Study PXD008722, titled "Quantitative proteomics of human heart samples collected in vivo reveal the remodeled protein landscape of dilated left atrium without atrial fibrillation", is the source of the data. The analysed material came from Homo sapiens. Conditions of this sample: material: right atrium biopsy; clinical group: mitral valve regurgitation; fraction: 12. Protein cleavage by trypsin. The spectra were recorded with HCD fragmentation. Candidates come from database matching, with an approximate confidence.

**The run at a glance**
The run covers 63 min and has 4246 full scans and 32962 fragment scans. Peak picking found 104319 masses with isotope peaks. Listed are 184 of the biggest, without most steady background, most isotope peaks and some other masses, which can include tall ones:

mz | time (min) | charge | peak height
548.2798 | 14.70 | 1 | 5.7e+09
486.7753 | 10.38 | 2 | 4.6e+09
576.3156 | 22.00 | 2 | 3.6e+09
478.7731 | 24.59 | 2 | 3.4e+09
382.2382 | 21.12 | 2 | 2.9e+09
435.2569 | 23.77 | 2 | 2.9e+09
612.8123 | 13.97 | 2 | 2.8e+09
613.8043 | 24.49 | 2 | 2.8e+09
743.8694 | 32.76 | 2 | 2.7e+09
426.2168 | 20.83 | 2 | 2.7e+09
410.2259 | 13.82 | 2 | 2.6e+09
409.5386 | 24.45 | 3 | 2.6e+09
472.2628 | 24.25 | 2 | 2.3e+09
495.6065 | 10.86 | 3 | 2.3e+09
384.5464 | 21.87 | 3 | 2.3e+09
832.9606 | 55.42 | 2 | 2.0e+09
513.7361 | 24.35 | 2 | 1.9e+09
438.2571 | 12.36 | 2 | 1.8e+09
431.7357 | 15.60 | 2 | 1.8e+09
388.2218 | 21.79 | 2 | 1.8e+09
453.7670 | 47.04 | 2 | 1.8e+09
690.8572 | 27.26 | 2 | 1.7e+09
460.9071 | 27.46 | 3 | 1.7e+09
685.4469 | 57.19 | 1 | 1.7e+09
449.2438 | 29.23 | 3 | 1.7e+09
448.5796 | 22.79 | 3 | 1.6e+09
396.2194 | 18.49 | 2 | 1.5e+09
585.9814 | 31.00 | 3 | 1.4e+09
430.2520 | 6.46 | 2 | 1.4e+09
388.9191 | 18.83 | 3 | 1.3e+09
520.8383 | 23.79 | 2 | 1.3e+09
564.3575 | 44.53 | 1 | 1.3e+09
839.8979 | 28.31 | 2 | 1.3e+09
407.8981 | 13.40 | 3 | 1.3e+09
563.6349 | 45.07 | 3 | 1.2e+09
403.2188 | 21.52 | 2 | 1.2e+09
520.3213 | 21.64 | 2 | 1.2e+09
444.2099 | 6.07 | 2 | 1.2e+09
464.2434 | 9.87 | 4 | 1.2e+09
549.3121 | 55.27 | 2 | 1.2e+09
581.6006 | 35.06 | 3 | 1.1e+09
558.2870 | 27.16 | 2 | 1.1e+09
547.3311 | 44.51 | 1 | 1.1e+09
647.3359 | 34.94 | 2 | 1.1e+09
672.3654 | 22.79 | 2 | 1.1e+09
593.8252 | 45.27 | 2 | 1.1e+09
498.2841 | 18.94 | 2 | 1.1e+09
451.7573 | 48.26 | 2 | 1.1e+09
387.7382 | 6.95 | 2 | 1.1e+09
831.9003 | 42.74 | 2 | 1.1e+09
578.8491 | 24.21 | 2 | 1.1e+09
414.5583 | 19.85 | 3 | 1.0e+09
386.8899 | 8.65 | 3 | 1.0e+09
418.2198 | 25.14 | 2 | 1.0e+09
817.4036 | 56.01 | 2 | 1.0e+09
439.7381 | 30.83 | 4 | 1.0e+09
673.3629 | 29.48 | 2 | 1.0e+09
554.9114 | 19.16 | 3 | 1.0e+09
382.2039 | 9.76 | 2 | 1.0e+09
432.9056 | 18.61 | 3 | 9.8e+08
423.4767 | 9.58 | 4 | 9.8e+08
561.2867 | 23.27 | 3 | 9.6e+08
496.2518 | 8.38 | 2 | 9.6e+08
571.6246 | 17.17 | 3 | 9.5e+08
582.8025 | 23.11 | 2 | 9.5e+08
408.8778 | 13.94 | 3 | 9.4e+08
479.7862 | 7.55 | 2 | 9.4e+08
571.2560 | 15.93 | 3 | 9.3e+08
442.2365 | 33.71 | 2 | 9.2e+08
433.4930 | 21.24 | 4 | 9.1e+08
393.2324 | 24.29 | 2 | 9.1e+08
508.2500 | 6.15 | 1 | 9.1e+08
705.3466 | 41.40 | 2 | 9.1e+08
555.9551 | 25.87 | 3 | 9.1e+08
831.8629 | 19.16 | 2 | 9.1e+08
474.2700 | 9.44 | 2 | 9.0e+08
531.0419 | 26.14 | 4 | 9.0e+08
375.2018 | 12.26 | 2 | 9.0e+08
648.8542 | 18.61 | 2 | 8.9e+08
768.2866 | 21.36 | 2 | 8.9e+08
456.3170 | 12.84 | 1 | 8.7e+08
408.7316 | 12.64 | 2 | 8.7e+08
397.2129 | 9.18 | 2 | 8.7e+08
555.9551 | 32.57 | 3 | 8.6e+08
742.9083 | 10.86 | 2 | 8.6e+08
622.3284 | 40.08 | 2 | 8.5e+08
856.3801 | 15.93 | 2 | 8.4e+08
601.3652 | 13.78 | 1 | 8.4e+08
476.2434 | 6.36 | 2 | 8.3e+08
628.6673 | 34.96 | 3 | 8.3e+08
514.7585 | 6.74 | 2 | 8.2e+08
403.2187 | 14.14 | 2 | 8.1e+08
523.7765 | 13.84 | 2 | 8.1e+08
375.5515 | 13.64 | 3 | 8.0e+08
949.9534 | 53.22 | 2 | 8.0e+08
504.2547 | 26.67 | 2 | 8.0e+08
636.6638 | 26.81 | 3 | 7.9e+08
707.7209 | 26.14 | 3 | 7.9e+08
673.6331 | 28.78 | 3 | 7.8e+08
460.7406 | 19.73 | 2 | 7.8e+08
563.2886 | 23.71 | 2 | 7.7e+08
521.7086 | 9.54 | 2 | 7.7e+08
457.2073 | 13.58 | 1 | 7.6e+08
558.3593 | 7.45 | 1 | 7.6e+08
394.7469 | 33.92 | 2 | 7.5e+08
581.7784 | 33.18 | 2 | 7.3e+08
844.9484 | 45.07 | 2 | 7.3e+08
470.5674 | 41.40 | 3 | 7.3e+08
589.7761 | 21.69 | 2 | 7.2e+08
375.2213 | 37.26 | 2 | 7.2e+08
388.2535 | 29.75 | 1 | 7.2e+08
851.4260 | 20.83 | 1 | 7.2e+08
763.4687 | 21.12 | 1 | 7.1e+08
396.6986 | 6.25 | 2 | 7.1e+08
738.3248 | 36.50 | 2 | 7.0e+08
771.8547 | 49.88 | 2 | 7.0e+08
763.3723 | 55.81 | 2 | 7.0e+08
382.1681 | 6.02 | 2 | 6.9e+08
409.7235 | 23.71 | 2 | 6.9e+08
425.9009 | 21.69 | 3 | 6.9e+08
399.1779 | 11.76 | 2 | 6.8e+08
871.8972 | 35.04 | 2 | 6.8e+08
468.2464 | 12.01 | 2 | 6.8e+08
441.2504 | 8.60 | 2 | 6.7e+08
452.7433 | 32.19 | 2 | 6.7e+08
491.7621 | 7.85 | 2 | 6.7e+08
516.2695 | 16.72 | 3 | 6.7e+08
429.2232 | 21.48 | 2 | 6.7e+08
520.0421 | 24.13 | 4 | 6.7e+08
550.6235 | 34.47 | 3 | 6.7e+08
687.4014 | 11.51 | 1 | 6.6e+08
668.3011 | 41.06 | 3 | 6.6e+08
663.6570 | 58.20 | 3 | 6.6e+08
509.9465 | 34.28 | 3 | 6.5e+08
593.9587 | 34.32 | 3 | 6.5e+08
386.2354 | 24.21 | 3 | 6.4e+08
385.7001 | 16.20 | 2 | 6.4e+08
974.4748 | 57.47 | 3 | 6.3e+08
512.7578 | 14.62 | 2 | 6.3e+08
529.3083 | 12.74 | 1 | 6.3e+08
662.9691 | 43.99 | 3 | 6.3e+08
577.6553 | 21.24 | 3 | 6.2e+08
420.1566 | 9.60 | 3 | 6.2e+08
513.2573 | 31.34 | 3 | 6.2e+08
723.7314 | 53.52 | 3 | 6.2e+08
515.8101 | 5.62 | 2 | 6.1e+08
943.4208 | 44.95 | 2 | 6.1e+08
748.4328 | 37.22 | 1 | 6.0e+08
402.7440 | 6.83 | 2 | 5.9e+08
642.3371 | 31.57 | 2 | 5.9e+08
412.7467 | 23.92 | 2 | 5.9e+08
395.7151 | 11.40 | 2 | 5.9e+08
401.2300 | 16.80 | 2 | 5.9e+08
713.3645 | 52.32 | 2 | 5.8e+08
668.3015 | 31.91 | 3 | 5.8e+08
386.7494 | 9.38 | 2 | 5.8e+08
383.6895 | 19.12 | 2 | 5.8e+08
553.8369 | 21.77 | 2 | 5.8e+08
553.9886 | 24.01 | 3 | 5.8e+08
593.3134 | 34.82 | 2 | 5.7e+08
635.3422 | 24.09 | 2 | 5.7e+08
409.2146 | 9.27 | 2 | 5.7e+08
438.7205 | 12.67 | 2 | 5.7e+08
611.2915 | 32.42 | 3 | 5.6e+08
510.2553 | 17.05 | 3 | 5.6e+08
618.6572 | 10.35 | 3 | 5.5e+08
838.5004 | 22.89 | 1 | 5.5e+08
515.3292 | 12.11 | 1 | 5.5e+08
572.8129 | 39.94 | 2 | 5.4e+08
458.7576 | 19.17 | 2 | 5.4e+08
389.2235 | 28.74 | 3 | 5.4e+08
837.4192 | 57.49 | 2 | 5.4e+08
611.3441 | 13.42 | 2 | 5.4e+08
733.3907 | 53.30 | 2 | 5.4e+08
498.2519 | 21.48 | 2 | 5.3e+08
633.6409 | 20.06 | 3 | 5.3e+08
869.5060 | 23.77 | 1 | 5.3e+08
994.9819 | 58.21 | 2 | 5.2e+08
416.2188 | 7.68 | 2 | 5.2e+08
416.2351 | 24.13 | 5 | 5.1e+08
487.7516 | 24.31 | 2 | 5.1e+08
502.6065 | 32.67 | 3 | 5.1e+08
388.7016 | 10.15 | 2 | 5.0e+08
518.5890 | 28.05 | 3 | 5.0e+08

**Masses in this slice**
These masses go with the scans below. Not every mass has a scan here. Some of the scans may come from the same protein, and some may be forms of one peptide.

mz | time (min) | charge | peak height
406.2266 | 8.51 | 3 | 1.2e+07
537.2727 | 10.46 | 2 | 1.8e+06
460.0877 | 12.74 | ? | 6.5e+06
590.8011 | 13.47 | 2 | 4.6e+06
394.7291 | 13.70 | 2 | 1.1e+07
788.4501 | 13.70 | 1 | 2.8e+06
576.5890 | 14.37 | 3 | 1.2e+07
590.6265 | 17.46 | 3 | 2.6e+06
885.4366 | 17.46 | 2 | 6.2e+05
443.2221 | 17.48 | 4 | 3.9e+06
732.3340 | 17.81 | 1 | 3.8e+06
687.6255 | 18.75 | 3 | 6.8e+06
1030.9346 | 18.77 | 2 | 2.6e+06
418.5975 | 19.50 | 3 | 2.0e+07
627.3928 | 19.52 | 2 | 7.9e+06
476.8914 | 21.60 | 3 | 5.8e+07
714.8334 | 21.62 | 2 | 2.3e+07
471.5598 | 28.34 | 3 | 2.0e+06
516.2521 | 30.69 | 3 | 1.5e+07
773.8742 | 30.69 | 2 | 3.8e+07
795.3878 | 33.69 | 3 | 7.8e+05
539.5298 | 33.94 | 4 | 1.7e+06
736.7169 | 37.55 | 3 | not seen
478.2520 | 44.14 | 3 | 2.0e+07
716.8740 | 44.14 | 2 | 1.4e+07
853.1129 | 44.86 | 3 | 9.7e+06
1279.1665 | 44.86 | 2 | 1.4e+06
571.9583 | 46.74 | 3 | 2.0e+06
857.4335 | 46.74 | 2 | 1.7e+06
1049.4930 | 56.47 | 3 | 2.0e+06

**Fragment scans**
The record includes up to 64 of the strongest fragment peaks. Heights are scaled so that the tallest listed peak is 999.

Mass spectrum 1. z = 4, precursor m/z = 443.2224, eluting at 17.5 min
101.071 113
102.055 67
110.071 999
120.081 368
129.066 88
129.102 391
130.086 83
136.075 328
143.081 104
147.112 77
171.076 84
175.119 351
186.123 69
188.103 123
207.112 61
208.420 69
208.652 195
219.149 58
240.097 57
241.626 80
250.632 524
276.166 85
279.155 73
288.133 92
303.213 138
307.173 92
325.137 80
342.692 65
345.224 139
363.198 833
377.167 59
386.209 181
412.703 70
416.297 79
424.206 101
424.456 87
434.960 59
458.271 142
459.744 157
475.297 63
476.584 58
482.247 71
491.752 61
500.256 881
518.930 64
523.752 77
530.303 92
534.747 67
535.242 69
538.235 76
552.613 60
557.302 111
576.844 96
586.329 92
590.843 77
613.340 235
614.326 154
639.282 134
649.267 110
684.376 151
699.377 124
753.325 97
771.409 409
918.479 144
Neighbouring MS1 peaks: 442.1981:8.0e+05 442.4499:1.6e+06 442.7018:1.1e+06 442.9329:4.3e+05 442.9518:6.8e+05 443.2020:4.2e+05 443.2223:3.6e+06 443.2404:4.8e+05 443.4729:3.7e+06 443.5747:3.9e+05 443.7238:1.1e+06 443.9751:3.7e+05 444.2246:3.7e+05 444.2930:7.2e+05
Identified fragments:
- 175.119: y1
- 276.166: y2
- 363.198: y3
- 500.256: y4
- 250.632: y4++
- 613.340: y5
- 307.173: y5++
- 684.376: y6
- 342.692: y6++
- 771.409: y7
- 386.209: y7++
- 918.479: y8
- 459.744: y8++
- 518.930: y13+++
- 552.613: y14+++
- 753.325: b6
- 377.167: b6++
- 424.206: b11+++
- 482.247: y4-H2O
- 241.626: y4-H2O++
- 534.747: b9-H2O++
- 535.242: b9-NH3++
- 188.103: a2
- 538.235: internal-EDRH
- 102.055: immonium E
- 110.071: immonium H
- 120.081: immonium F
Candidates, best first:
1) NTEDRHVFSAIHSTR [almost certain, 99%]

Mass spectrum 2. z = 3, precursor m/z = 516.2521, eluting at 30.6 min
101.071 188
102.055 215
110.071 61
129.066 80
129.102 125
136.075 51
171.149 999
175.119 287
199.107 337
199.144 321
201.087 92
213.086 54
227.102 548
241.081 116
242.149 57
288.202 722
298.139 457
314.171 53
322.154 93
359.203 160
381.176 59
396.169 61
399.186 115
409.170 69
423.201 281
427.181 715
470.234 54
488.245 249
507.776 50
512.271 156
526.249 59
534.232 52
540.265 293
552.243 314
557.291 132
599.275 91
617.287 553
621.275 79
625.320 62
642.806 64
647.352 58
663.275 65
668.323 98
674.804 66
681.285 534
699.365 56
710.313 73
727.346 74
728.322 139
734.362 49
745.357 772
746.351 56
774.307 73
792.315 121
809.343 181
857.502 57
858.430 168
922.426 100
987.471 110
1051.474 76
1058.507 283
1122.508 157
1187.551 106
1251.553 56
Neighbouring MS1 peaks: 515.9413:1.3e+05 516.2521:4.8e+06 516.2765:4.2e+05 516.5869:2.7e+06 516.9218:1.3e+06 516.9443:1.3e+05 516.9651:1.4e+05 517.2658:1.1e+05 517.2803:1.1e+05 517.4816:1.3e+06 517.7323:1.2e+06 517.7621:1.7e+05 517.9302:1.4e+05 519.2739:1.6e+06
Identified fragments:
- 175.119: y1
- 322.154: y2
- 423.201: y3
- 552.243: y4
- 681.285: y5
- 809.343: y6
- 922.426: y7
- 1051.474: y8
- 1122.508: y9
- 1251.553: y10
- 674.804: y11++
- 199.144: b2
- 625.320: b6
- 359.203: y3-CH4SO
- 488.245: y4-CH4SO
- 534.232: y4-H2O
- 617.287: y5-CH4SO
- 663.275: y5-H2O
- 792.315: y6-NH3
- 396.169: y6-H2O++
- 858.430: y7-CH4SO
- 987.471: y8-CH4SO
- 1058.507: y9-CH4SO
- 1187.551: y10-CH4SO
- 642.806: y11-CH4SO++
- 171.149: a2
- 298.139: internal-PEA
- 314.171: internal-AEL
- 427.181: internal-PEAE
- 540.265: internal-PEAEL
- 668.323: internal-PEAELQ
- 101.071: immonium Q
- 102.055: immonium E
Candidates, best first:
1) VVPEAELQEETM(+15.99)R [almost certain, 99%]

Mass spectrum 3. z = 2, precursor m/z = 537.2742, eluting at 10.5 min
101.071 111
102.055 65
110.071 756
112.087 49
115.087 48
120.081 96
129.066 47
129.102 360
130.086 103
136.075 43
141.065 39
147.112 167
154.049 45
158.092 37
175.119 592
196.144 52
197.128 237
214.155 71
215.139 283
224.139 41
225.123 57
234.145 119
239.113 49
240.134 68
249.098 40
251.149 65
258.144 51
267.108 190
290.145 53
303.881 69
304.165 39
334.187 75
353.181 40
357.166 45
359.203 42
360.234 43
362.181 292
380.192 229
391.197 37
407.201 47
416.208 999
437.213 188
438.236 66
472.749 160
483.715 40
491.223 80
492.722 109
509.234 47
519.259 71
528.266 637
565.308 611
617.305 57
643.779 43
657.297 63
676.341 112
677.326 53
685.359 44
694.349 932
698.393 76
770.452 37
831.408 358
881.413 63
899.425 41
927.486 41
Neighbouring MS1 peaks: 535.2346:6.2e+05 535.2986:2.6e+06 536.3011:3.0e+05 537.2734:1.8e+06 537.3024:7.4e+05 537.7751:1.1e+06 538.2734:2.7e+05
Identified fragments:
- 175.119: y1
- 290.145: y2
- 437.213: y3
- 565.308: y4
- 694.349: y5
- 831.408: y6
- 416.208: y6++
- 472.749: y7++
- 380.192: b3
- 509.234: b4
- 899.425: b7
- 158.092: y1-NH3
- 676.341: y5-H2O
- 677.326: y5-NH3
- 407.201: y6-H2O++
- 225.123: b2-H2O
- 362.181: b3-H2O
- 491.223: b4-H2O
- 881.413: b7-H2O
- 102.055: a1
- 215.139: a2
- 528.266: parent-H2O++
- 239.113: internal-HE-CO
- 240.134: internal-EK-H2O
- 249.098: internal-HE-H2O
- 251.149: internal-LH
- 258.144: internal-EK
- 267.108: internal-HE
- 391.197: internal-KFD
- 110.071: immonium H
- 112.087: immonium R-NH3
- 120.081: immonium F
Candidates, best first:
1) ELHEKFDR [almost certain, 99%]

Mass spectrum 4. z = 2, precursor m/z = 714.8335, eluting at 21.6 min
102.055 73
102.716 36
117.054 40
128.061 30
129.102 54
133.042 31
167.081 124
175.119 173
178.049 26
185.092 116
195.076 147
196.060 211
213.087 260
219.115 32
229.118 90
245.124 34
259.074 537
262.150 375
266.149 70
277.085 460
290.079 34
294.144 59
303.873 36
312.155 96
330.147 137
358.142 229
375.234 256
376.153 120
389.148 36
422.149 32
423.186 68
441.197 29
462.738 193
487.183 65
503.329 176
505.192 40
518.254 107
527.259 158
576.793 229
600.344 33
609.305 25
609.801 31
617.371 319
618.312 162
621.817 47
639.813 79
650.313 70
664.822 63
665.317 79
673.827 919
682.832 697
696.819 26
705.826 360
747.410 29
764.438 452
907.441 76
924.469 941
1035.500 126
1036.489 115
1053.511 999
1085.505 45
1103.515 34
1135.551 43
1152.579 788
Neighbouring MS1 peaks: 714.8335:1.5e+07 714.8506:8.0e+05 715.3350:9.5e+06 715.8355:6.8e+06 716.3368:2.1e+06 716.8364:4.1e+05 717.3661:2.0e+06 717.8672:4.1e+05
Identified fragments:
- 175.119: y1
- 262.150: y2
- 375.234: y3
- 503.329: y4
- 617.371: y5
- 764.438: y6
- 924.469: y7
- 462.738: y7++
- 1053.511: y8
- 527.259: y8++
- 1152.579: y9
- 576.793: y9++
- 650.313: y10++
- 277.085: b2
- 376.153: b3
- 505.192: b4
- 245.124: y2-NH3
- 600.344: y5-NH3
- 747.410: y6-NH3
- 907.441: y7-NH3
- 1035.500: y8-H2O
- 1036.489: y8-NH3
- 518.254: y8-H2O++
- 1135.551: y9-NH3
- 618.312: y10-CH4SO++
- 213.087: b2-CH4SO
- 259.074: b2-H2O
- 312.155: b3-CH4SO
- 358.142: b3-H2O
- 441.197: b4-CH4SO
- 487.183: b4-H2O
- 1103.515: b9-CH4SO
- 102.055: a1
- 682.832: parent-CH4SO++
- 705.826: parent-H2O++
- 229.118: internal-VE
- 290.079: internal-EC(+57.02)
- 389.148: internal-VEC(+57.02)
- 422.149: internal-C(+57.02)FN
- 133.042: immonium C(cam)
Candidates, best first:
1) EM(+15.99)VEC(+57.02)FNKISR [almost certain, 99%]

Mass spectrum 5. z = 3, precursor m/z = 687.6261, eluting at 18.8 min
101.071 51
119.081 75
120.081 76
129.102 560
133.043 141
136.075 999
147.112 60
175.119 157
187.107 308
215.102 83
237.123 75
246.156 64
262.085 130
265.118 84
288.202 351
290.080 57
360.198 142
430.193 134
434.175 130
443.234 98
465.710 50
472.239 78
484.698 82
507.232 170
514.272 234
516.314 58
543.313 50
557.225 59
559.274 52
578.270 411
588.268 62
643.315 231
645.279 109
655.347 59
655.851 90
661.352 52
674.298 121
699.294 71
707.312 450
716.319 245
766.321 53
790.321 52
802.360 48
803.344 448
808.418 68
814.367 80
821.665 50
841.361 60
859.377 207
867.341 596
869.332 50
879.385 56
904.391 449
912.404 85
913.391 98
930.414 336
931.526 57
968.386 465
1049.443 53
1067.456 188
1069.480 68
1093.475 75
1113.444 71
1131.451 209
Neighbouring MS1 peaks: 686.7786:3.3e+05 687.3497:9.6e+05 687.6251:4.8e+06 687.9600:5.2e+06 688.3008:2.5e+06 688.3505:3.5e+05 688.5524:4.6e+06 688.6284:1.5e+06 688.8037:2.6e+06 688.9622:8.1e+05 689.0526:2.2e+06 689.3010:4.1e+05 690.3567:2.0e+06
Identified fragments:
- 175.119: y1
- 246.156: y2
- 360.198: y3
- 507.232: y4
- 578.270: y5
- 707.312: y6
- 867.341: y7
- 434.175: y7++
- 968.386: y8
- 484.698: y8++
- 1131.451: y9
- 215.102: b2
- 472.239: b4
- 559.274: b5
- 674.298: b6
- 802.360: b7
- 859.377: b8
- 430.193: b8++
- 930.414: b9
- 465.710: b9++
- 1093.475: b10
- 443.234: y4-CH4SO
- 514.272: y5-CH4SO
- 643.315: y6-CH4SO
- 803.344: y7-CH4SO
- 904.391: y8-CH4SO
- 1067.456: y9-CH4SO
- 1113.444: y9-H2O
- 557.225: y9-H2O++
- 841.361: b8-H2O
- 912.404: b9-H2O
- 913.391: b9-NH3
- 187.107: a2
- 237.123: internal-YT-CO
- 262.085: internal-TC(+57.02)
- 265.118: internal-YT
- 290.080: internal-C(+57.02)E
- 101.071: immonium Q
- 133.043: immonium C(cam)
- 136.075: immonium Y
Candidates, best first:
1) DVKESDQGAYTC(+57.02)EAM(+15.99)NAR [almost certain, 99%]

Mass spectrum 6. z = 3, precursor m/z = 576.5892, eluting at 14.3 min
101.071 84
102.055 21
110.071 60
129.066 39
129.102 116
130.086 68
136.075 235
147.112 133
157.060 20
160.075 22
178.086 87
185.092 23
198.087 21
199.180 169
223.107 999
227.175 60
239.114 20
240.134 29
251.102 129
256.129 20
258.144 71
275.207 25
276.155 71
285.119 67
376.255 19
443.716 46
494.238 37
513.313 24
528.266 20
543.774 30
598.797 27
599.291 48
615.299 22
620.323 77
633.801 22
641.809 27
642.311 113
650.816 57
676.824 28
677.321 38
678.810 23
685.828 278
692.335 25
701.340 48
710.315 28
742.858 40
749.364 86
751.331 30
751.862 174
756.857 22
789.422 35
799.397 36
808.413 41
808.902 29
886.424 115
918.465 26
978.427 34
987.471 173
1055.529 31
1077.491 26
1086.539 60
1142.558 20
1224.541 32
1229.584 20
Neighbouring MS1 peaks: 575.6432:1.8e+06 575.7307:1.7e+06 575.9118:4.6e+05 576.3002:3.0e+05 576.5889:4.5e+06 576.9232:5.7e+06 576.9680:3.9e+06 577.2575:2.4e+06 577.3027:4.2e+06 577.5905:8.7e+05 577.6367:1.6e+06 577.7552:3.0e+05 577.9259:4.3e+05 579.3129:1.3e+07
Identified fragments:
- 147.112: y1
- 987.471: y8
- 494.238: y8++
- 1229.584: y10
- 615.299: y10++
- 129.102: y1-H2O
- 130.086: y1-NH3
- 749.364: y6-H2O
- 102.055: immonium E
- 136.075: immonium Y
Candidates, best first:
1) GDYYLEGYRDN(+0.98)AYK [less likely, 30%]

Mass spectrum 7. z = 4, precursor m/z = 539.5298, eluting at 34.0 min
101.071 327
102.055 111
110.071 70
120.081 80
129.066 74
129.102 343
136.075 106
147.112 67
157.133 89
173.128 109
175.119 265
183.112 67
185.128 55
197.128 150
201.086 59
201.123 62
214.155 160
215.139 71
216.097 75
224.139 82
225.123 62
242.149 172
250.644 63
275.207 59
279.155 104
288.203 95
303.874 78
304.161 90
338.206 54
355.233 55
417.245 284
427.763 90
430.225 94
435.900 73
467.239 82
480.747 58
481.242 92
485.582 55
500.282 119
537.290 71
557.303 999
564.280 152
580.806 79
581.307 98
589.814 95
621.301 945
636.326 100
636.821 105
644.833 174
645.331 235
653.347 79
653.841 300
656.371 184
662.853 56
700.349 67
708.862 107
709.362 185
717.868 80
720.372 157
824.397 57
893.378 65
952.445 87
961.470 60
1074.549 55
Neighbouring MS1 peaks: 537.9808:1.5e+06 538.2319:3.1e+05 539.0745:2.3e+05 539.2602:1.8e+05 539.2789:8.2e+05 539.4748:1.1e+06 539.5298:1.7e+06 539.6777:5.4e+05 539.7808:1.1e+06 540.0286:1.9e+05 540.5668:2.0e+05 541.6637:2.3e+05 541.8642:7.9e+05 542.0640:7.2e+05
Identified fragments:
- 175.119: y1
- 304.161: y2
- 417.245: y3
- 564.280: y4
- 621.301: y5
- 720.372: y6
- 242.149: b2
- 355.233: b3
- 589.814: b10++
- 653.841: b11++
- 717.868: b12++
- 500.282: y4-CH4SO
- 557.303: y5-CH4SO
- 656.371: y6-CH4SO
- 224.139: b2-H2O
- 225.123: b2-NH3
- 338.206: b3-NH3
- 961.470: b8-NH3
- 480.747: b8-H2O++
- 481.242: b8-NH3++
- 1074.549: b9-NH3
- 537.290: b9-H2O++
- 580.806: b10-H2O++
- 644.833: b11-H2O++
- 645.331: b11-NH3++
- 708.862: b12-H2O++
- 709.362: b12-NH3++
- 101.071: a1
- 214.155: a2
- 173.128: internal-LS-CO
- 183.112: internal-LS-H2O
- 201.123: internal-LS
- 216.097: internal-SQ
- 102.055: immonium E
- 110.071: immonium H
- 581.307: b10-H2O++ isotope
Candidates, best first:
1) QLIQDKDHLSQQVGM(+15.99)LER as its M+1 isotope [almost certain, 99%]

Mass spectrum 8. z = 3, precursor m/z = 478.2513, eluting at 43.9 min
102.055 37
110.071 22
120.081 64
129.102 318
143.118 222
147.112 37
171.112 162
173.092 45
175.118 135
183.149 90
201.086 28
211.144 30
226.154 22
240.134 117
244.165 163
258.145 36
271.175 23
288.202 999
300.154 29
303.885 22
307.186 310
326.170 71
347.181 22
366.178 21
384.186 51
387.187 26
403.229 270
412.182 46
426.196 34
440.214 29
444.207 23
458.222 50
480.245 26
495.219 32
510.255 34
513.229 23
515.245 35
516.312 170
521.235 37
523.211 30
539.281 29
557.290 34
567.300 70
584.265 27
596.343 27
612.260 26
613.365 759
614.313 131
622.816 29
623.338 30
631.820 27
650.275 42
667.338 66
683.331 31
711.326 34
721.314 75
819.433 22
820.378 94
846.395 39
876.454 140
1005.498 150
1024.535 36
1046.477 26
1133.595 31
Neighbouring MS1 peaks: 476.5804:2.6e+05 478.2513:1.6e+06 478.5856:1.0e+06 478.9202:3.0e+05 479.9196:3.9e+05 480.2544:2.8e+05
Identified fragments:
- 175.118: y1
- 288.202: y2
- 876.454: y8
- 667.338: y12++
- 444.207: b4
- 557.290: b5
- 846.395: b8
- 1046.477: b10
- 271.175: y2-NH3
- 426.196: b4-H2O
- 539.281: b5-H2O
- 300.154: internal-EAV
- 458.222: internal-Q(+0.98)SQL
- 102.055: immonium E
Candidates, best first:
1) VQ(+0.98)SQLSMAEAVLR [about even, 50%]
2) VQSQ(+0.98)LSMAEAVLR [about even, 45%]
The fragments leave the site open.

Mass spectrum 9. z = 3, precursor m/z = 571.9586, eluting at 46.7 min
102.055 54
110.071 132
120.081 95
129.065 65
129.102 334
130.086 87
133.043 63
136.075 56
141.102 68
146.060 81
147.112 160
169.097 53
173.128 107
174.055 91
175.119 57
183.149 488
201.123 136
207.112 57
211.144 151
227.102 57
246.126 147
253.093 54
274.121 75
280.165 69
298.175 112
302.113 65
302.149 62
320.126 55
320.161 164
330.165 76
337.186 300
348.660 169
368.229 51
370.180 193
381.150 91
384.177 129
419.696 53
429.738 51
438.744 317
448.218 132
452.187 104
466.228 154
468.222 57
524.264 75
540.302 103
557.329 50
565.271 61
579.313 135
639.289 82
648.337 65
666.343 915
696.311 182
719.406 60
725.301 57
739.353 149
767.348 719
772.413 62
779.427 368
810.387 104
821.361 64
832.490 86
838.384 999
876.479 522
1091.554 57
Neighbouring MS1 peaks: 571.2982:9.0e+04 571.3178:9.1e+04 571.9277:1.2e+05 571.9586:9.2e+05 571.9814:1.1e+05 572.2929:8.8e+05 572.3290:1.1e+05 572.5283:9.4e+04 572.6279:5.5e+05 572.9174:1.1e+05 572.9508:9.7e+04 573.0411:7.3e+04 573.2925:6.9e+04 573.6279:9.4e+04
Identified fragments:
- 147.112: y1
- 337.186: y2
- 169.097: y2++
- 466.228: y3
- 579.313: y4
- 666.343: y5
- 779.427: y6
- 876.479: y7
- 438.744: y7++
- 274.121: b2
- 524.264: b4
- 639.289: b5
- 696.311: b6
- 348.660: b6++
- 767.348: b7
- 384.177: b7++
- 838.384: b8
- 419.696: b8++
- 468.222: b9++
- 129.102: y1-H2O
- 130.086: y1-NH3
- 320.161: y2-NH3
- 448.218: y3-H2O
- 648.337: y5-H2O
- 429.738: y7-H2O++
- 133.043: a1
- 246.126: a2
- 739.353: a7
- 810.387: a8
- 129.065: internal-GA
- 173.128: internal-IS-CO
- 183.149: internal-PI-CO
- 201.123: internal-IS
- 211.144: internal-PI
- 253.093: internal-HD
- 280.165: internal-PIS-H2O
- 298.175: internal-PIS
- 330.165: internal-SLE
- 381.150: internal-HDGA
- 540.302: internal-PISLE
- 102.055: immonium E
- 110.071: immonium H
Candidates, best first:
1) C(+57.02)LIHDGAAPISLEW(+3.99)K [highly likely, 90%]

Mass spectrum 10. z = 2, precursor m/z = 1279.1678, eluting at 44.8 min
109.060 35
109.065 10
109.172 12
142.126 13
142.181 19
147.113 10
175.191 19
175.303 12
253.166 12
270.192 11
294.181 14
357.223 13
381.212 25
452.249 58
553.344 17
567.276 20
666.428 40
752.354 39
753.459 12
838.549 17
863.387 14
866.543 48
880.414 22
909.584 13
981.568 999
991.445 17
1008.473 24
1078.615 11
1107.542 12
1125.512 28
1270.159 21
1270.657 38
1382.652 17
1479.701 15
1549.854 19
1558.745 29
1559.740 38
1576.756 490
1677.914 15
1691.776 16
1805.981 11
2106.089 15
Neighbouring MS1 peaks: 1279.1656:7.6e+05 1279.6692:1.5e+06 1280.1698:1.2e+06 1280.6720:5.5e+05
Identified fragments:
- 147.113: y1
- 294.181: y2
- 381.212: y3
- 452.249: y4
- 567.276: y5
- 752.354: y7
- 880.414: y8
- 1008.473: y9
- 1107.542: y10
- 1382.652: y13
- 1479.701: y14
- 1576.756: y15
- 1691.776: y16
- 270.192: b2
- 357.223: b3
- 553.344: b5
- 666.428: b6
- 753.459: b7
- 866.543: b8
- 981.568: b9
- 1078.615: b10
- 1549.854: b15
- 1677.914: b16
- 1805.981: b17
- 2106.089: b20
- 863.387: y8-NH3
- 991.445: y9-NH3
- 1558.745: y15-H2O
- 1559.740: y15-NH3
- 253.166: b2-NH3
- 838.549: a8
- 1270.159: parent-H2O++
- 1270.657: parent-NH3++
Candidates, best first:
1) LRSPVISIDPPSSTVQQGQDASFK [almost certain, 99%]

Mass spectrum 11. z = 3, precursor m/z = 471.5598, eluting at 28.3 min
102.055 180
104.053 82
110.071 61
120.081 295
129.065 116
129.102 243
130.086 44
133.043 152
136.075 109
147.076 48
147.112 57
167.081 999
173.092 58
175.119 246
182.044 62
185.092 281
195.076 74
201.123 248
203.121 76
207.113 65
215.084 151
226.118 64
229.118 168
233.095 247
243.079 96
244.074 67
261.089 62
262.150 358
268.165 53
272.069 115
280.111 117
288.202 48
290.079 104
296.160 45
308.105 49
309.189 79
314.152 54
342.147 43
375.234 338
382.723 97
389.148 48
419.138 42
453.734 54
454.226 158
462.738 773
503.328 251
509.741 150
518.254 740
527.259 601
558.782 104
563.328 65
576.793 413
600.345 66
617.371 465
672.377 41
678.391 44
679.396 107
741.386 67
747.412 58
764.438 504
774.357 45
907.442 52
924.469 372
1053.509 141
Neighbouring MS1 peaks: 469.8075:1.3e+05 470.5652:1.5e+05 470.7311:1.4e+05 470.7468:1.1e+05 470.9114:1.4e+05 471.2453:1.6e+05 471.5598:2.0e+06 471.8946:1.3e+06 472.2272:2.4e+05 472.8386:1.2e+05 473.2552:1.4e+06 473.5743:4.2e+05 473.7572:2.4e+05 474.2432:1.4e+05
Against scan 4, this peptide measures about 15.99 Da lighter. The peaks in common include that scan's y4, y5, y6, y7, y7++, y8, y8++ and y9++. Shifted by that mass: that scan's b2 to 261.089.
Identified fragments:
- 175.119: y1
- 262.150: y2
- 375.234: y3
- 503.328: y4
- 617.371: y5
- 309.189: y5++
- 764.438: y6
- 382.723: y6++
- 924.469: y7
- 462.738: y7++
- 1053.509: y8
- 527.259: y8++
- 576.793: y9++
- 261.089: b2
- 600.345: y5-NH3
- 747.412: y6-NH3
- 907.442: y7-NH3
- 453.734: y7-H2O++
- 454.226: y7-NH3++
- 518.254: y8-H2O++
- 243.079: b2-H2O
- 342.147: b3-H2O
- 102.055: a1
- 233.095: a2
- 201.123: internal-IS
- 229.118: internal-VE
- 272.069: internal-EC(+57.02)-H2O
- 280.111: internal-C(+57.02)F-CO
- 290.079: internal-EC(+57.02)
- 308.105: internal-C(+57.02)F
- 389.148: internal-VEC(+57.02)
- 104.053: immonium M
- 120.081: immonium F
- 133.043: immonium C(cam)
Candidates, best first:
1) EMVEC(+57.02)FNKISR [almost certain, 99%]

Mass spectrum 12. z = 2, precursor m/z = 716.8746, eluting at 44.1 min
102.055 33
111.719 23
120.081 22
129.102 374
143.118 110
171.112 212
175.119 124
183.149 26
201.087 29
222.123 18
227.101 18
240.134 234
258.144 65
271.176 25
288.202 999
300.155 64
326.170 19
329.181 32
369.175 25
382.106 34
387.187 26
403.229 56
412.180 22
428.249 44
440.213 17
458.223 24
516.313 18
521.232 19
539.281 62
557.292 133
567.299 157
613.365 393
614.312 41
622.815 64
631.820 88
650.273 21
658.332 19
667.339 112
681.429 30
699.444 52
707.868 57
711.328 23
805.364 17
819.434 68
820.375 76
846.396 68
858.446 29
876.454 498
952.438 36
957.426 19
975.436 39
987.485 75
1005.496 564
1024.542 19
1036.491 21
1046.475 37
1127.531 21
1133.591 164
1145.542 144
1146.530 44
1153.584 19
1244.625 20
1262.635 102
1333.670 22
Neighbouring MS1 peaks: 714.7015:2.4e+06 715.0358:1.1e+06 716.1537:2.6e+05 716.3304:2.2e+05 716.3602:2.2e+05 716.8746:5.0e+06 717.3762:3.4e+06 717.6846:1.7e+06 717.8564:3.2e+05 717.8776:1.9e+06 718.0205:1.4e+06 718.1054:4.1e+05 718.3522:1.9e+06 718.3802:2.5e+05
Identified fragments:
- 175.119: y1
- 288.202: y2
- 876.454: y8
- 1333.670: y12
- 667.339: y12++
- 557.292: b5
- 846.396: b8
- 975.436: b9
- 1046.475: b10
- 1145.542: b11
- 271.176: y2-NH3
- 858.446: y8-H2O
- 658.332: y12-H2O++
- 539.281: b5-H2O
- 957.426: b9-H2O
- 1127.531: b11-H2O
- 707.868: parent-H2O++
- 300.155: internal-EAV
- 329.181: internal-SQL
- 458.223: internal-Q(+0.98)SQL
- 102.055: immonium E
Candidates, best first:
1) VQ(+0.98)SQLSMAEAVLR [more likely than not, 80%]
2) VQSQ(+0.98)LSMAEAVLR [less likely, 15%]
The fragments leave the site open.

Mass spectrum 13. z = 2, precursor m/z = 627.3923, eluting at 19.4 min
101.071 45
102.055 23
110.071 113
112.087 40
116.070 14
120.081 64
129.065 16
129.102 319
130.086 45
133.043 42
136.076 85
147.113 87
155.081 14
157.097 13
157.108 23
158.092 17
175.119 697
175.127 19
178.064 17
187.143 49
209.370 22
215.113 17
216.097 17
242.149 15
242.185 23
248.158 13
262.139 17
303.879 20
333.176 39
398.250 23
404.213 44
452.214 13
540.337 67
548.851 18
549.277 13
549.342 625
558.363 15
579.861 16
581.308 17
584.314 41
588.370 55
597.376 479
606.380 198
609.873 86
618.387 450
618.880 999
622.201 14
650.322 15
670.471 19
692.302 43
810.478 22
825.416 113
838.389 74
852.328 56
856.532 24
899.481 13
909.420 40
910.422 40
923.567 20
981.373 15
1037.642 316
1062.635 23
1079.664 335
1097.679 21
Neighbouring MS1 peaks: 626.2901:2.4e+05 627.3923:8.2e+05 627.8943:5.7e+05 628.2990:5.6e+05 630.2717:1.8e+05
Identified fragments:
- 175.119: y1
- 670.471: y5
- 856.532: y7
- 242.149: b2
- 398.250: b3
- 584.314: b5
- 810.478: b7
- 923.567: b8
- 1079.664: b9
- 540.337: b9++
- 157.108: y1-H2O
- 158.092: y1-NH3
- 1062.635: b9-NH3
- 618.387: parent-H2O++
- 618.880: parent-NH3++
- 101.071: immonium Q
- 102.055: immonium E
- 112.087: immonium R-NH3
Candidates, best first:
1) LQRGEILLRR [highly likely, 95%]

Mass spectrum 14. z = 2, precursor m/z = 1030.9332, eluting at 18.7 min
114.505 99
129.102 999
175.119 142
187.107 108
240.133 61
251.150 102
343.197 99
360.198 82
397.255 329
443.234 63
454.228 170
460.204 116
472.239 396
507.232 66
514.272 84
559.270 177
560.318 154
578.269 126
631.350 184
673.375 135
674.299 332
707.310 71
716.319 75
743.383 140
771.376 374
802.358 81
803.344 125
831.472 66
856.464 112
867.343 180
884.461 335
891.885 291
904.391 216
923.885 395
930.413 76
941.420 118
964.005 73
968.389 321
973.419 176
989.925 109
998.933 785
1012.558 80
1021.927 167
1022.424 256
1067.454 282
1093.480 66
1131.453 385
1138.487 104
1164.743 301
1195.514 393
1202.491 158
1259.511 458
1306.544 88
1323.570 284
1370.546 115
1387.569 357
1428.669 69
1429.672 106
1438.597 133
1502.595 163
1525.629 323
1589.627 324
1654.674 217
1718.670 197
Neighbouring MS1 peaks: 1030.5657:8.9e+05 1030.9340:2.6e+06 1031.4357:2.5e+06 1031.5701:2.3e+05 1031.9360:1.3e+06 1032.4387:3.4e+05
The same neutral mass as scan 5, in a different charge state and at about the same time. Shared peaks include that scan's y1, y3, y4, y5, y6, y7, y8 and y9.
Identified fragments:
- 175.119: y1
- 360.198: y3
- 507.232: y4
- 578.269: y5
- 707.310: y6
- 867.343: y7
- 968.389: y8
- 1131.453: y9
- 1202.491: y10
- 1259.511: y11
- 1387.569: y12
- 1502.595: y13
- 1589.627: y14
- 1718.670: y15
- 923.885: y16++
- 973.419: y17++
- 343.197: b3
- 472.239: b4
- 559.270: b5
- 674.299: b6
- 802.358: b7
- 930.413: b9
- 1093.480: b10
- 443.234: y4-CH4SO
- 514.272: y5-CH4SO
- 803.344: y7-CH4SO
- 904.391: y8-CH4SO
- 1067.454: y9-CH4SO
- 1138.487: y10-CH4SO
- 1195.514: y11-CH4SO
- 1323.570: y12-CH4SO
- 1370.546: y12-NH3
- 1438.597: y13-CH4SO
- 1525.629: y14-CH4SO
- 1654.674: y15-CH4SO
- 891.885: y16-CH4SO++
- 941.420: y17-CH4SO++
- 454.228: b4-H2O
- 187.107: a2
- 998.933: parent-CH4SO++
- 1021.927: parent-H2O++
- 1022.424: parent-NH3++
- 460.204: internal-KESD
Candidates, best first:
1) DVKESDQGAYTC(+57.02)EAM(+15.99)NAR [almost certain, 99%]

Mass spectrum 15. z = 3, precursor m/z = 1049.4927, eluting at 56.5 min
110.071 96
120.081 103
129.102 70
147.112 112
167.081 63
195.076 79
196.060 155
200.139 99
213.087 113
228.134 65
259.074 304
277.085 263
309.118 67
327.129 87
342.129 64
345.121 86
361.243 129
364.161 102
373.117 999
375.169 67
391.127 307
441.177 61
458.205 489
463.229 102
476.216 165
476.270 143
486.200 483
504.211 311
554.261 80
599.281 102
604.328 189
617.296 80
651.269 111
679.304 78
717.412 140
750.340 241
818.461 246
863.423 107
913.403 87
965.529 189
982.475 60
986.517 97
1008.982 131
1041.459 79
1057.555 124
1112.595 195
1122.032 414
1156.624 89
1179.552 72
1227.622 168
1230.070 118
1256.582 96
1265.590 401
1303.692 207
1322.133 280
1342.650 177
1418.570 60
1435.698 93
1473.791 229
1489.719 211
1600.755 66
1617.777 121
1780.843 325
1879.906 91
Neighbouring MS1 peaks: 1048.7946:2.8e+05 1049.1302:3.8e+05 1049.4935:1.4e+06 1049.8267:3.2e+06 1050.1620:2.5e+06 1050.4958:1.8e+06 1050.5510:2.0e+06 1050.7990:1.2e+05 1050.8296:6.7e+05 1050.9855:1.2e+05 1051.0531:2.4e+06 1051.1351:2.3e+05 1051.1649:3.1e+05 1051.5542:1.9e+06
Identified fragments:
- 147.112: y1
- 361.243: y3
- 476.270: y4
- 604.328: y5
- 717.412: y6
- 818.461: y7
- 965.529: y8
- 1112.595: y9
- 1227.622: y10
- 1342.650: y11
- 1489.719: y12
- 1617.777: y13
- 1780.843: y14
- 1879.906: y15
- 1008.982: y16++
- 1122.032: y18++
- 1179.552: y19++
- 1230.070: y20++
- 1265.590: y21++
- 1322.133: y22++
- 1435.698: y24++
- 277.085: b2
- 391.127: b3
- 504.211: b4
- 617.296: b5
- 129.102: y1-H2O
- 1600.755: y13-NH3
- 1256.582: y21-H2O++
- 213.087: b2-CH4SO
- 259.074: b2-H2O
- 327.129: b3-CH4SO
- 373.117: b3-H2O
- 486.200: b4-H2O
- 599.281: b5-H2O
- 476.216: a4
- 200.139: internal-NL-CO
- 228.134: internal-NL
- 342.129: internal-DPE
- 364.161: internal-PEH
- 375.169: internal-M(+15.99)NL
- 463.229: internal-PEHV
- 110.071: immonium H
- 120.081: immonium F
Candidates, best first:
1) EM(+15.99)NLIATDPEHVYQFDDFFTLQDTLK [almost certain, 99%]

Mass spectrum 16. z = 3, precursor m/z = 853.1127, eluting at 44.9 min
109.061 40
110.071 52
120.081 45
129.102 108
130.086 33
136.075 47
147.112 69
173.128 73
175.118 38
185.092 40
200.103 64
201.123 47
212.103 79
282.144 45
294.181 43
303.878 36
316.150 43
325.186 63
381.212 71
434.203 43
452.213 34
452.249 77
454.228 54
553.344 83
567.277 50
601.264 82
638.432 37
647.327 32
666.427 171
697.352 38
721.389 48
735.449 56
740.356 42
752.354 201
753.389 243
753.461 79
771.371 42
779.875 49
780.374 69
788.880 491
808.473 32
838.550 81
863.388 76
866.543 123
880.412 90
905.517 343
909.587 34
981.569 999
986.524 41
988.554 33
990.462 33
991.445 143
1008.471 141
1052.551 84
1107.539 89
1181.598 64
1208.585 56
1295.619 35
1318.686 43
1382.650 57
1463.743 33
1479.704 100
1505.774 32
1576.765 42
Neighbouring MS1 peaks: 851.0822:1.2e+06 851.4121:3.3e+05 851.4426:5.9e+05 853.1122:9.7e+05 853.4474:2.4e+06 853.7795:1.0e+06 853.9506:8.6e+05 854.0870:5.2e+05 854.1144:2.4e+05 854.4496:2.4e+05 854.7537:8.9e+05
The same neutral mass as scan 10, at another charge and at about the same time. Recurring here: scan 10's y5, y7, y8, y9, y10, y13, y14 and y15.
Identified fragments:
- 147.112: y1
- 294.181: y2
- 381.212: y3
- 452.249: y4
- 567.277: y5
- 752.354: y7
- 880.412: y8
- 1008.471: y9
- 1107.539: y10
- 1208.585: y11
- 1295.619: y12
- 1382.650: y13
- 1479.704: y14
- 740.356: y14++
- 1576.765: y15
- 788.880: y15++
- 553.344: b5
- 666.427: b6
- 753.461: b7
- 866.543: b8
- 981.569: b9
- 129.102: y1-H2O
- 130.086: y1-NH3
- 863.388: y8-NH3
- 990.462: y9-H2O
- 991.445: y9-NH3
- 779.875: y15-H2O++
- 780.374: y15-NH3++
- 735.449: b7-H2O
- 638.432: a6
- 838.550: a8
- 173.128: internal-IS-CO
- 185.092: internal-SP
- 201.123: internal-IS
- 282.144: internal-PPS
- 316.150: internal-SID
- 120.081: immonium F
Candidates, best first:
1) LRSPVISIDPPSSTVQQGQDASFK [almost certain, 99%]

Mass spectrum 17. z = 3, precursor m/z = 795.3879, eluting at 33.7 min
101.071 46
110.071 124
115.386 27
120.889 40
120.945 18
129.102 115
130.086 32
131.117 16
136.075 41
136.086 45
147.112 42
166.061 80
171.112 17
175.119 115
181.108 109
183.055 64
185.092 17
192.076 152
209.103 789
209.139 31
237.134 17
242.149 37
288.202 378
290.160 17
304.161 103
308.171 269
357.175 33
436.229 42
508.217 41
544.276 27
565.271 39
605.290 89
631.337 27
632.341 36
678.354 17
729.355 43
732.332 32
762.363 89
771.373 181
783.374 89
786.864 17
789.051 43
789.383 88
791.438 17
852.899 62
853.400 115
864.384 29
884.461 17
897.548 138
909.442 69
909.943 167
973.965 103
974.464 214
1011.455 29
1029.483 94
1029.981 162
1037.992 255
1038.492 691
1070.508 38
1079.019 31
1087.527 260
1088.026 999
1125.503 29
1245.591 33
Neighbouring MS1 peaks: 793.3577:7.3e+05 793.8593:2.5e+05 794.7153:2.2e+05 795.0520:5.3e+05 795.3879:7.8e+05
Identified fragments:
- 175.119: y1
- 304.161: y2
- 544.276: y9++
- 732.332: y12++
- 852.899: y14++
- 909.442: y15++
- 973.965: y16++
- 1037.992: y17++
- 1087.527: y18++
- 209.103: b2
- 308.171: b3
- 436.229: b4
- 565.271: b5
- 678.354: b6
- 791.438: b7
- 1029.483: y17-NH3++
- 1079.019: y18-NH3++
- 290.160: b3-H2O
- 181.108: a2
- 242.149: internal-GAL
- 357.175: internal-VQE
- 101.071: immonium Q
- 110.071: immonium H
- 853.400: y14++ isotope
- 909.943: y15++ isotope
- 974.464: y16++ isotope
- 1029.981: y17-NH3++ isotope
- 1038.492: y17++ isotope
- 1088.026: y18++ isotope
Candidates, best first:
1) AHVQELLQC(+57.02)SEREGALQEER as its M+2 isotope [almost certain, 99%]

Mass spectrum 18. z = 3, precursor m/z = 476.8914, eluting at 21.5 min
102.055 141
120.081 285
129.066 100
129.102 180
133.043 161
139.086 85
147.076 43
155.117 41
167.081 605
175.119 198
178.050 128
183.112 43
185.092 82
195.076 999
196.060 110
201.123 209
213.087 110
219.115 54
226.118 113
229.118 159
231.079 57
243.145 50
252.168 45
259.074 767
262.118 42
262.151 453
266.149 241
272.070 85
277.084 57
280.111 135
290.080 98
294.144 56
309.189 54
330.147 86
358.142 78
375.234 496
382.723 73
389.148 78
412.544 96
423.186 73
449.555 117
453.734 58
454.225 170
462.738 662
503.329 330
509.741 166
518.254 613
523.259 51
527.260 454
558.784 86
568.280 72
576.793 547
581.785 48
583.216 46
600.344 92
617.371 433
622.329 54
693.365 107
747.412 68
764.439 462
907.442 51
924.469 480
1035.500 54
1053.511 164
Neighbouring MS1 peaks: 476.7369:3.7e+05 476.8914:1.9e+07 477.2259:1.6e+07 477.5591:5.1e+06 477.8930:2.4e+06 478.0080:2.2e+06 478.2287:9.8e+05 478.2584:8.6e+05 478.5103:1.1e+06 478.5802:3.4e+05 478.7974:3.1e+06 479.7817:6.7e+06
The same neutral mass as scan 4, at another charge and at about the same time. The peaks in common include scan 4's y4, y5, y6, y7, y7++, y8, y8++ and y9++.
Identified fragments:
- 175.119: y1
- 262.151: y2
- 375.234: y3
- 503.329: y4
- 252.168: y4++
- 617.371: y5
- 309.189: y5++
- 764.439: y6
- 382.723: y6++
- 924.469: y7
- 462.738: y7++
- 1053.511: y8
- 527.260: y8++
- 576.793: y9++
- 277.084: b2
- 600.344: y5-NH3
- 747.412: y6-NH3
- 907.442: y7-NH3
- 453.734: y7-H2O++
- 454.225: y7-NH3++
- 1035.500: y8-H2O
- 518.254: y8-H2O++
- 568.280: y9-NH3++
- 213.087: b2-CH4SO
- 259.074: b2-H2O
- 358.142: b3-H2O
- 102.055: a1
- 183.112: internal-IS-H2O
- 201.123: internal-IS
- 229.118: internal-VE
- 243.145: internal-NK
- 262.118: internal-FN
- 272.070: internal-EC(+57.02)-H2O
- 290.080: internal-EC(+57.02)
- 389.148: internal-VEC(+57.02)
- 120.081: immonium F
- 133.043: immonium C(cam)
Candidates, best first:
1) EM(+15.99)VEC(+57.02)FNKISR [almost certain, 99%]

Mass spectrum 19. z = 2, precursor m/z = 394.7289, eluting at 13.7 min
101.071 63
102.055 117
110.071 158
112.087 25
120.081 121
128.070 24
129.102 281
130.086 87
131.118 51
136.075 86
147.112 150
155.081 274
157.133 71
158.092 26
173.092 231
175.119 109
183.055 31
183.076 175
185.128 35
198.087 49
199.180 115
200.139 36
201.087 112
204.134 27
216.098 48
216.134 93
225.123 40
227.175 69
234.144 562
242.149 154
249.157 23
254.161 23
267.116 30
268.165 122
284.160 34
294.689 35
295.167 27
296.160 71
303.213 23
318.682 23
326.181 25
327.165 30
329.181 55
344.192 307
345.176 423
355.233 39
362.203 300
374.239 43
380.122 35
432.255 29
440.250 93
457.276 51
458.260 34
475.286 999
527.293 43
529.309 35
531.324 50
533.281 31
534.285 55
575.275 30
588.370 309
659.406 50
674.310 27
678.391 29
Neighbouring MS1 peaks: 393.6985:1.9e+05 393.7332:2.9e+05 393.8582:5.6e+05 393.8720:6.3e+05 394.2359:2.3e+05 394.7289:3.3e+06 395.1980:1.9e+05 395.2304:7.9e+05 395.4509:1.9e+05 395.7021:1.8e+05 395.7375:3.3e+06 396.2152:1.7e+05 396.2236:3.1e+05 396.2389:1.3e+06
Identified fragments:
- 147.112: y1
- 234.144: y2
- 362.203: y3
- 475.286: y4
- 588.370: y5
- 294.689: y5++
- 659.406: y6
- 201.087: b2
- 129.102: y1-H2O
- 130.086: y1-NH3
- 216.134: y2-H2O
- 344.192: y3-H2O
- 345.176: y3-NH3
- 457.276: y4-H2O
- 458.260: y4-NH3
- 183.076: b2-H2O
- 296.160: b3-H2O
- 102.055: a1
- 173.092: a2
- 157.133: internal-AI-CO
- 185.128: internal-AI
- 198.087: internal-QS-H2O
- 199.180: internal-IL-CO
- 216.098: internal-QS
- 227.175: internal-IL
- 242.149: internal-LQ
- 329.181: internal-LQS
- 355.233: internal-ILQ
- 101.071: immonium Q
Candidates, best first:
1) EAILQSK [almost certain, 99%]

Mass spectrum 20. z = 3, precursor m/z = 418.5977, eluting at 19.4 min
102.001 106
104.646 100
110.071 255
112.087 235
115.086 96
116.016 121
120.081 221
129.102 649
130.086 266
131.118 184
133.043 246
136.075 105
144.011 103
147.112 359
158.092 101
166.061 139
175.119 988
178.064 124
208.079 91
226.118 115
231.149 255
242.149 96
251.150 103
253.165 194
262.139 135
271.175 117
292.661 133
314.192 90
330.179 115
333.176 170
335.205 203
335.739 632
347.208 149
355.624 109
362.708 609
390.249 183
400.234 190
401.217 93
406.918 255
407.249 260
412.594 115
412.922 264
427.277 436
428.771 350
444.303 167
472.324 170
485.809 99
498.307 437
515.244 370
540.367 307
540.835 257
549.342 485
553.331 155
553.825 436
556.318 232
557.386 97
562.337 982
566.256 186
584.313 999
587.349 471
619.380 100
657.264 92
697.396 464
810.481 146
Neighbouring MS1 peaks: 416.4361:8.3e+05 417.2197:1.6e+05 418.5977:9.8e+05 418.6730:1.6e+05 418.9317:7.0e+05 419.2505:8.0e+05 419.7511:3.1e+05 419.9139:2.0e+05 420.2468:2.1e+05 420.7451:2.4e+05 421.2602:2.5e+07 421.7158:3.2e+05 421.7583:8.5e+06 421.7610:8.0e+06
Same neutral mass as scan 13, at another charge and at about the same time. The peaks in common include scan 13's b2, b5, b7 and y1.
Identified fragments:
- 175.119: y1
- 444.303: y3
- 557.386: y4
- 335.739: y5++
- 428.771: y7++
- 242.149: b2
- 584.313: b5
- 292.661: b5++
- 697.396: b6
- 810.481: b7
- 158.092: y1-NH3
- 314.192: y2-NH3
- 427.277: y3-NH3
- 498.307: y8-NH3++
- 562.337: y9-NH3++
- 556.318: a5
- 412.594: parent-H2O+++
- 412.922: parent-NH3+++
- 112.087: immonium R-NH3
Candidates, best first:
1) LQRGEILLRR [almost certain, 99%]

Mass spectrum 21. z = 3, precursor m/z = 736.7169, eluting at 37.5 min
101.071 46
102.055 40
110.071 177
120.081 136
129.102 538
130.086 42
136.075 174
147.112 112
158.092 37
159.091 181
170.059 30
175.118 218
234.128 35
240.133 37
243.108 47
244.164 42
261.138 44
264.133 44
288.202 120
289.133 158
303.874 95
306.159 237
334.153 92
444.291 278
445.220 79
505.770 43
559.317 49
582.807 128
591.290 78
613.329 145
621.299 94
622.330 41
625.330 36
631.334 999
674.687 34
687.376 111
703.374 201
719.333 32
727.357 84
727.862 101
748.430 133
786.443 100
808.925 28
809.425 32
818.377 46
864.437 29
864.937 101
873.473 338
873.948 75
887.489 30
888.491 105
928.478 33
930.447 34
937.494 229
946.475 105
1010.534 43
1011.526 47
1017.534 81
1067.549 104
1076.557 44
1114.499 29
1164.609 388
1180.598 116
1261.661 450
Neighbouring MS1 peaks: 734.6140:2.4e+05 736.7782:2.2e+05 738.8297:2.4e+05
Identified fragments:
- 175.118: y1
- 288.202: y2
- 444.291: y4
- 559.317: y5
- 687.376: y6
- 786.443: y7
- 873.473: y8
- 1010.534: y9
- 505.770: y9++
- 1067.549: y10
- 1164.609: y11
- 582.807: y11++
- 1261.661: y12
- 631.334: y12++
- 808.925: y16++
- 937.494: y18++
- 625.330: y18+++
- 334.153: b2
- 591.290: b4
- 946.475: b8
- 158.092: y1-NH3
- 622.330: y12-H2O++
- 864.437: y17-H2O++
- 864.937: y17-NH3++
- 445.220: b3-NH3
- 306.159: a2
- 243.108: internal-GGQ
- 101.071: immonium Q
- 102.055: immonium E
- 110.071: immonium H
- 120.081: immonium F
- 159.091: immonium W
- 809.425: y16++ isotope
Candidates, best first:
1) WFKEGGQLPPGHSVQDGVLR as its M+1 isotope [almost certain, 99%]

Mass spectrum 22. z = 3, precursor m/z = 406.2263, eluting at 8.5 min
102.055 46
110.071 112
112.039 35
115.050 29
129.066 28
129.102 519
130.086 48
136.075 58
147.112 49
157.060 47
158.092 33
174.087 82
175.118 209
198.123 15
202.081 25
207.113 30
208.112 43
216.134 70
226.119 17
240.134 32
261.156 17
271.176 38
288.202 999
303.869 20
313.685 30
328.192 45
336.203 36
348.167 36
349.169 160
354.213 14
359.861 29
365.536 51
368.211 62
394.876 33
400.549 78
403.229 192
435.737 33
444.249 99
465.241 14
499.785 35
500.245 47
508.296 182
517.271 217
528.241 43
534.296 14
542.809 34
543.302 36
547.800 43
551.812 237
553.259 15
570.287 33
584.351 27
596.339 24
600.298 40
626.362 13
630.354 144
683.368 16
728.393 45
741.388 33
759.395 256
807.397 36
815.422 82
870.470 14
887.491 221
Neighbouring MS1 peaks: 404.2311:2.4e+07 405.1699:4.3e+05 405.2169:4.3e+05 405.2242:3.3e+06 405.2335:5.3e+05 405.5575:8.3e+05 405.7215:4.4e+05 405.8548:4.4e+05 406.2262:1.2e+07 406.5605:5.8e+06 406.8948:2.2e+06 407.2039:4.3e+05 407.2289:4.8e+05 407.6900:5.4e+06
Identified fragments:
- 175.118: y1
- 288.202: y2
- 403.229: y3
- 517.271: y4
- 630.354: y5
- 759.395: y6
- 887.491: y7
- 444.249: y7++
- 508.296: y8++
- 551.812: y9++
- 368.211: y9+++
- 202.081: b2
- 465.241: b8++
- 158.092: y1-NH3
- 271.176: y2-NH3
- 500.245: y4-NH3
- 741.388: y6-H2O
- 870.470: y7-NH3
- 435.737: y7-NH3++
- 499.785: y8-NH3++
- 542.809: y9-H2O++
- 543.302: y9-NH3++
- 570.287: b5-NH3
- 683.368: b6-NH3
- 174.087: a2
- 400.549: parent-NH3+++
- 198.123: internal-SK-H2O
- 216.134: internal-SK
- 102.055: immonium E
Candidates, best first:
1) NSKKELNDIR [almost certain, 99%]

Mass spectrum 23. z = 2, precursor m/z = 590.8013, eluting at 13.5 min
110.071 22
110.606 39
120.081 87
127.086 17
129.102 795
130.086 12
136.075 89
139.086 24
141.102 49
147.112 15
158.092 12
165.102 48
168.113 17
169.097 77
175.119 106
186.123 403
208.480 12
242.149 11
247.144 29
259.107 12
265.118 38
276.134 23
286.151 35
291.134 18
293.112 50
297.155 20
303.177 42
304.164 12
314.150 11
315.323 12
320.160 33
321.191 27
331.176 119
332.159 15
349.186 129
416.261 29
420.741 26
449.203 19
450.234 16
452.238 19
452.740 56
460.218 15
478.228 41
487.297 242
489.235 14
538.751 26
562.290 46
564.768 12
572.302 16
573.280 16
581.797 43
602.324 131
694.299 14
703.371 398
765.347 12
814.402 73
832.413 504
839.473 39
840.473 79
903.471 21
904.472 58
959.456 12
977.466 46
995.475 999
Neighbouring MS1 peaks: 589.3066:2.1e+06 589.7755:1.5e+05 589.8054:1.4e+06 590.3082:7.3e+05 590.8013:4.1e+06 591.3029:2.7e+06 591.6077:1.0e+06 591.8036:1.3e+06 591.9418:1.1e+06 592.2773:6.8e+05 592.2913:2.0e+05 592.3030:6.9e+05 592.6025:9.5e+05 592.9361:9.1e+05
Identified fragments:
- 175.119: y1
- 303.177: y2
- 416.261: y3
- 487.297: y4
- 602.324: y5
- 694.299: b6
- 765.347: b7
- 158.092: y1-NH3
- 286.151: y2-NH3
- 581.797: parent-H2O++
- 136.075: immonium Y
Candidates, best first:
1) SKYEADAIQR [more likely than not, 80%]
2) KSYEADAIQR [less likely, 10%]
Two adjacent residues could be the other way round.

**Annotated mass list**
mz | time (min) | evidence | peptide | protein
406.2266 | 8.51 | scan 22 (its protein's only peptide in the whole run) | NSKKELNDIR | OXSR1 (rests on one peptide)
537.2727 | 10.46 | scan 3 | ELHEKFDR | SEPTIN6
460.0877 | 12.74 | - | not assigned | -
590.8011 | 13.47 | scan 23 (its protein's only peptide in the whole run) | SKYEADAIQR (uncertain) | MYH7B, if the peptide is right (rests on one peptide)
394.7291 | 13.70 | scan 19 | EAILQSK | FYCO1
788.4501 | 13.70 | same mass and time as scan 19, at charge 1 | EAILQSK | FYCO1
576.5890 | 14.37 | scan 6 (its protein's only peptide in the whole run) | GDYYLEGYRDN(+0.98)AYK (only a guess) | PCMTD1, if the peptide is right (rests on one peptide)
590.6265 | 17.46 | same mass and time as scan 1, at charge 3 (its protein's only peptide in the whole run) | NTEDRHVFSAIHSTR | PHKA2 (rests on one peptide)
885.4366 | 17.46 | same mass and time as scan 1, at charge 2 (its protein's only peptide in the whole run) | NTEDRHVFSAIHSTR | PHKA2 (rests on one peptide)
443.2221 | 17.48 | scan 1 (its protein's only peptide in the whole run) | NTEDRHVFSAIHSTR | PHKA2 (rests on one peptide)
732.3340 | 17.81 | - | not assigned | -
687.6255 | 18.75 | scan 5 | DVKESDQGAYTC(+57.02)EAM(+15.99)NAR | HSPG2
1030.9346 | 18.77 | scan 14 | DVKESDQGAYTC(+57.02)EAM(+15.99)NAR | HSPG2
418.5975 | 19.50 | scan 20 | LQRGEILLRR | PTGFRN
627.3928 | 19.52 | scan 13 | LQRGEILLRR | PTGFRN
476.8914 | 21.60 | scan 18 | EM(+15.99)VEC(+57.02)FNKISR | ECH1
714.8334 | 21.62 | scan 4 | EM(+15.99)VEC(+57.02)FNKISR | ECH1
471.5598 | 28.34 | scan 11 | EMVEC(+57.02)FNKISR | ECH1
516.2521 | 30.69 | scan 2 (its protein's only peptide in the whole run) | VVPEAELQEETM(+15.99)R | ECHDC3 (rests on one peptide)
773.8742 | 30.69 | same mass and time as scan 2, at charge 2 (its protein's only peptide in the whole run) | VVPEAELQEETM(+15.99)R | ECHDC3 (rests on one peptide)
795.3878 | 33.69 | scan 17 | AHVQELLQC(+57.02)SEREGALQEER as its M+2 isotope | FYCO1
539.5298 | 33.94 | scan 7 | QLIQDKDHLSQQVGM(+15.99)LER as its M+1 isotope | FYCO1
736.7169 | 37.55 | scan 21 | WFKEGGQLPPGHSVQDGVLR as its M+1 isotope | HSPG2
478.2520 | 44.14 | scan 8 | VQ(+0.98)SQLSMAEAVLR (site uncertain) | FYCO1
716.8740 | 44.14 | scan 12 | VQ(+0.98)SQLSMAEAVLR (site uncertain) | FYCO1
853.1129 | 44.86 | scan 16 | LRSPVISIDPPSSTVQQGQDASFK | HSPG2
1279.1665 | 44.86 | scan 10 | LRSPVISIDPPSSTVQQGQDASFK | HSPG2
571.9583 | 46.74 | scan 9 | C(+57.02)LIHDGAAPISLEW(+3.99)K | HSPG2
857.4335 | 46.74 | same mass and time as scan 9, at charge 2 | C(+57.02)LIHDGAAPISLEW(+3.99)K | HSPG2
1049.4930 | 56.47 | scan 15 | EM(+15.99)NLIATDPEHVYQFDDFFTLQDTLK | COL28A1

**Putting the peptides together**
- Scans 5, 9, 10, 14, 16 and 21: 4 peptides of Basement membrane-specific heparan sulfate proteoglycan core protein (HSPG2, P98160). These scans cover residues 468-485, 3019-3057 and 3433-3452 of its 4391 residues.
- Scans 7, 8, 12, 17 and 19: 4 peptides of FYVE and coiled-coil domain-containing protein 1 (FYCO1, Q9BQS8). These scans cover residues 538-555, 699-705, 809-821 and 840-859 of its 1478 residues.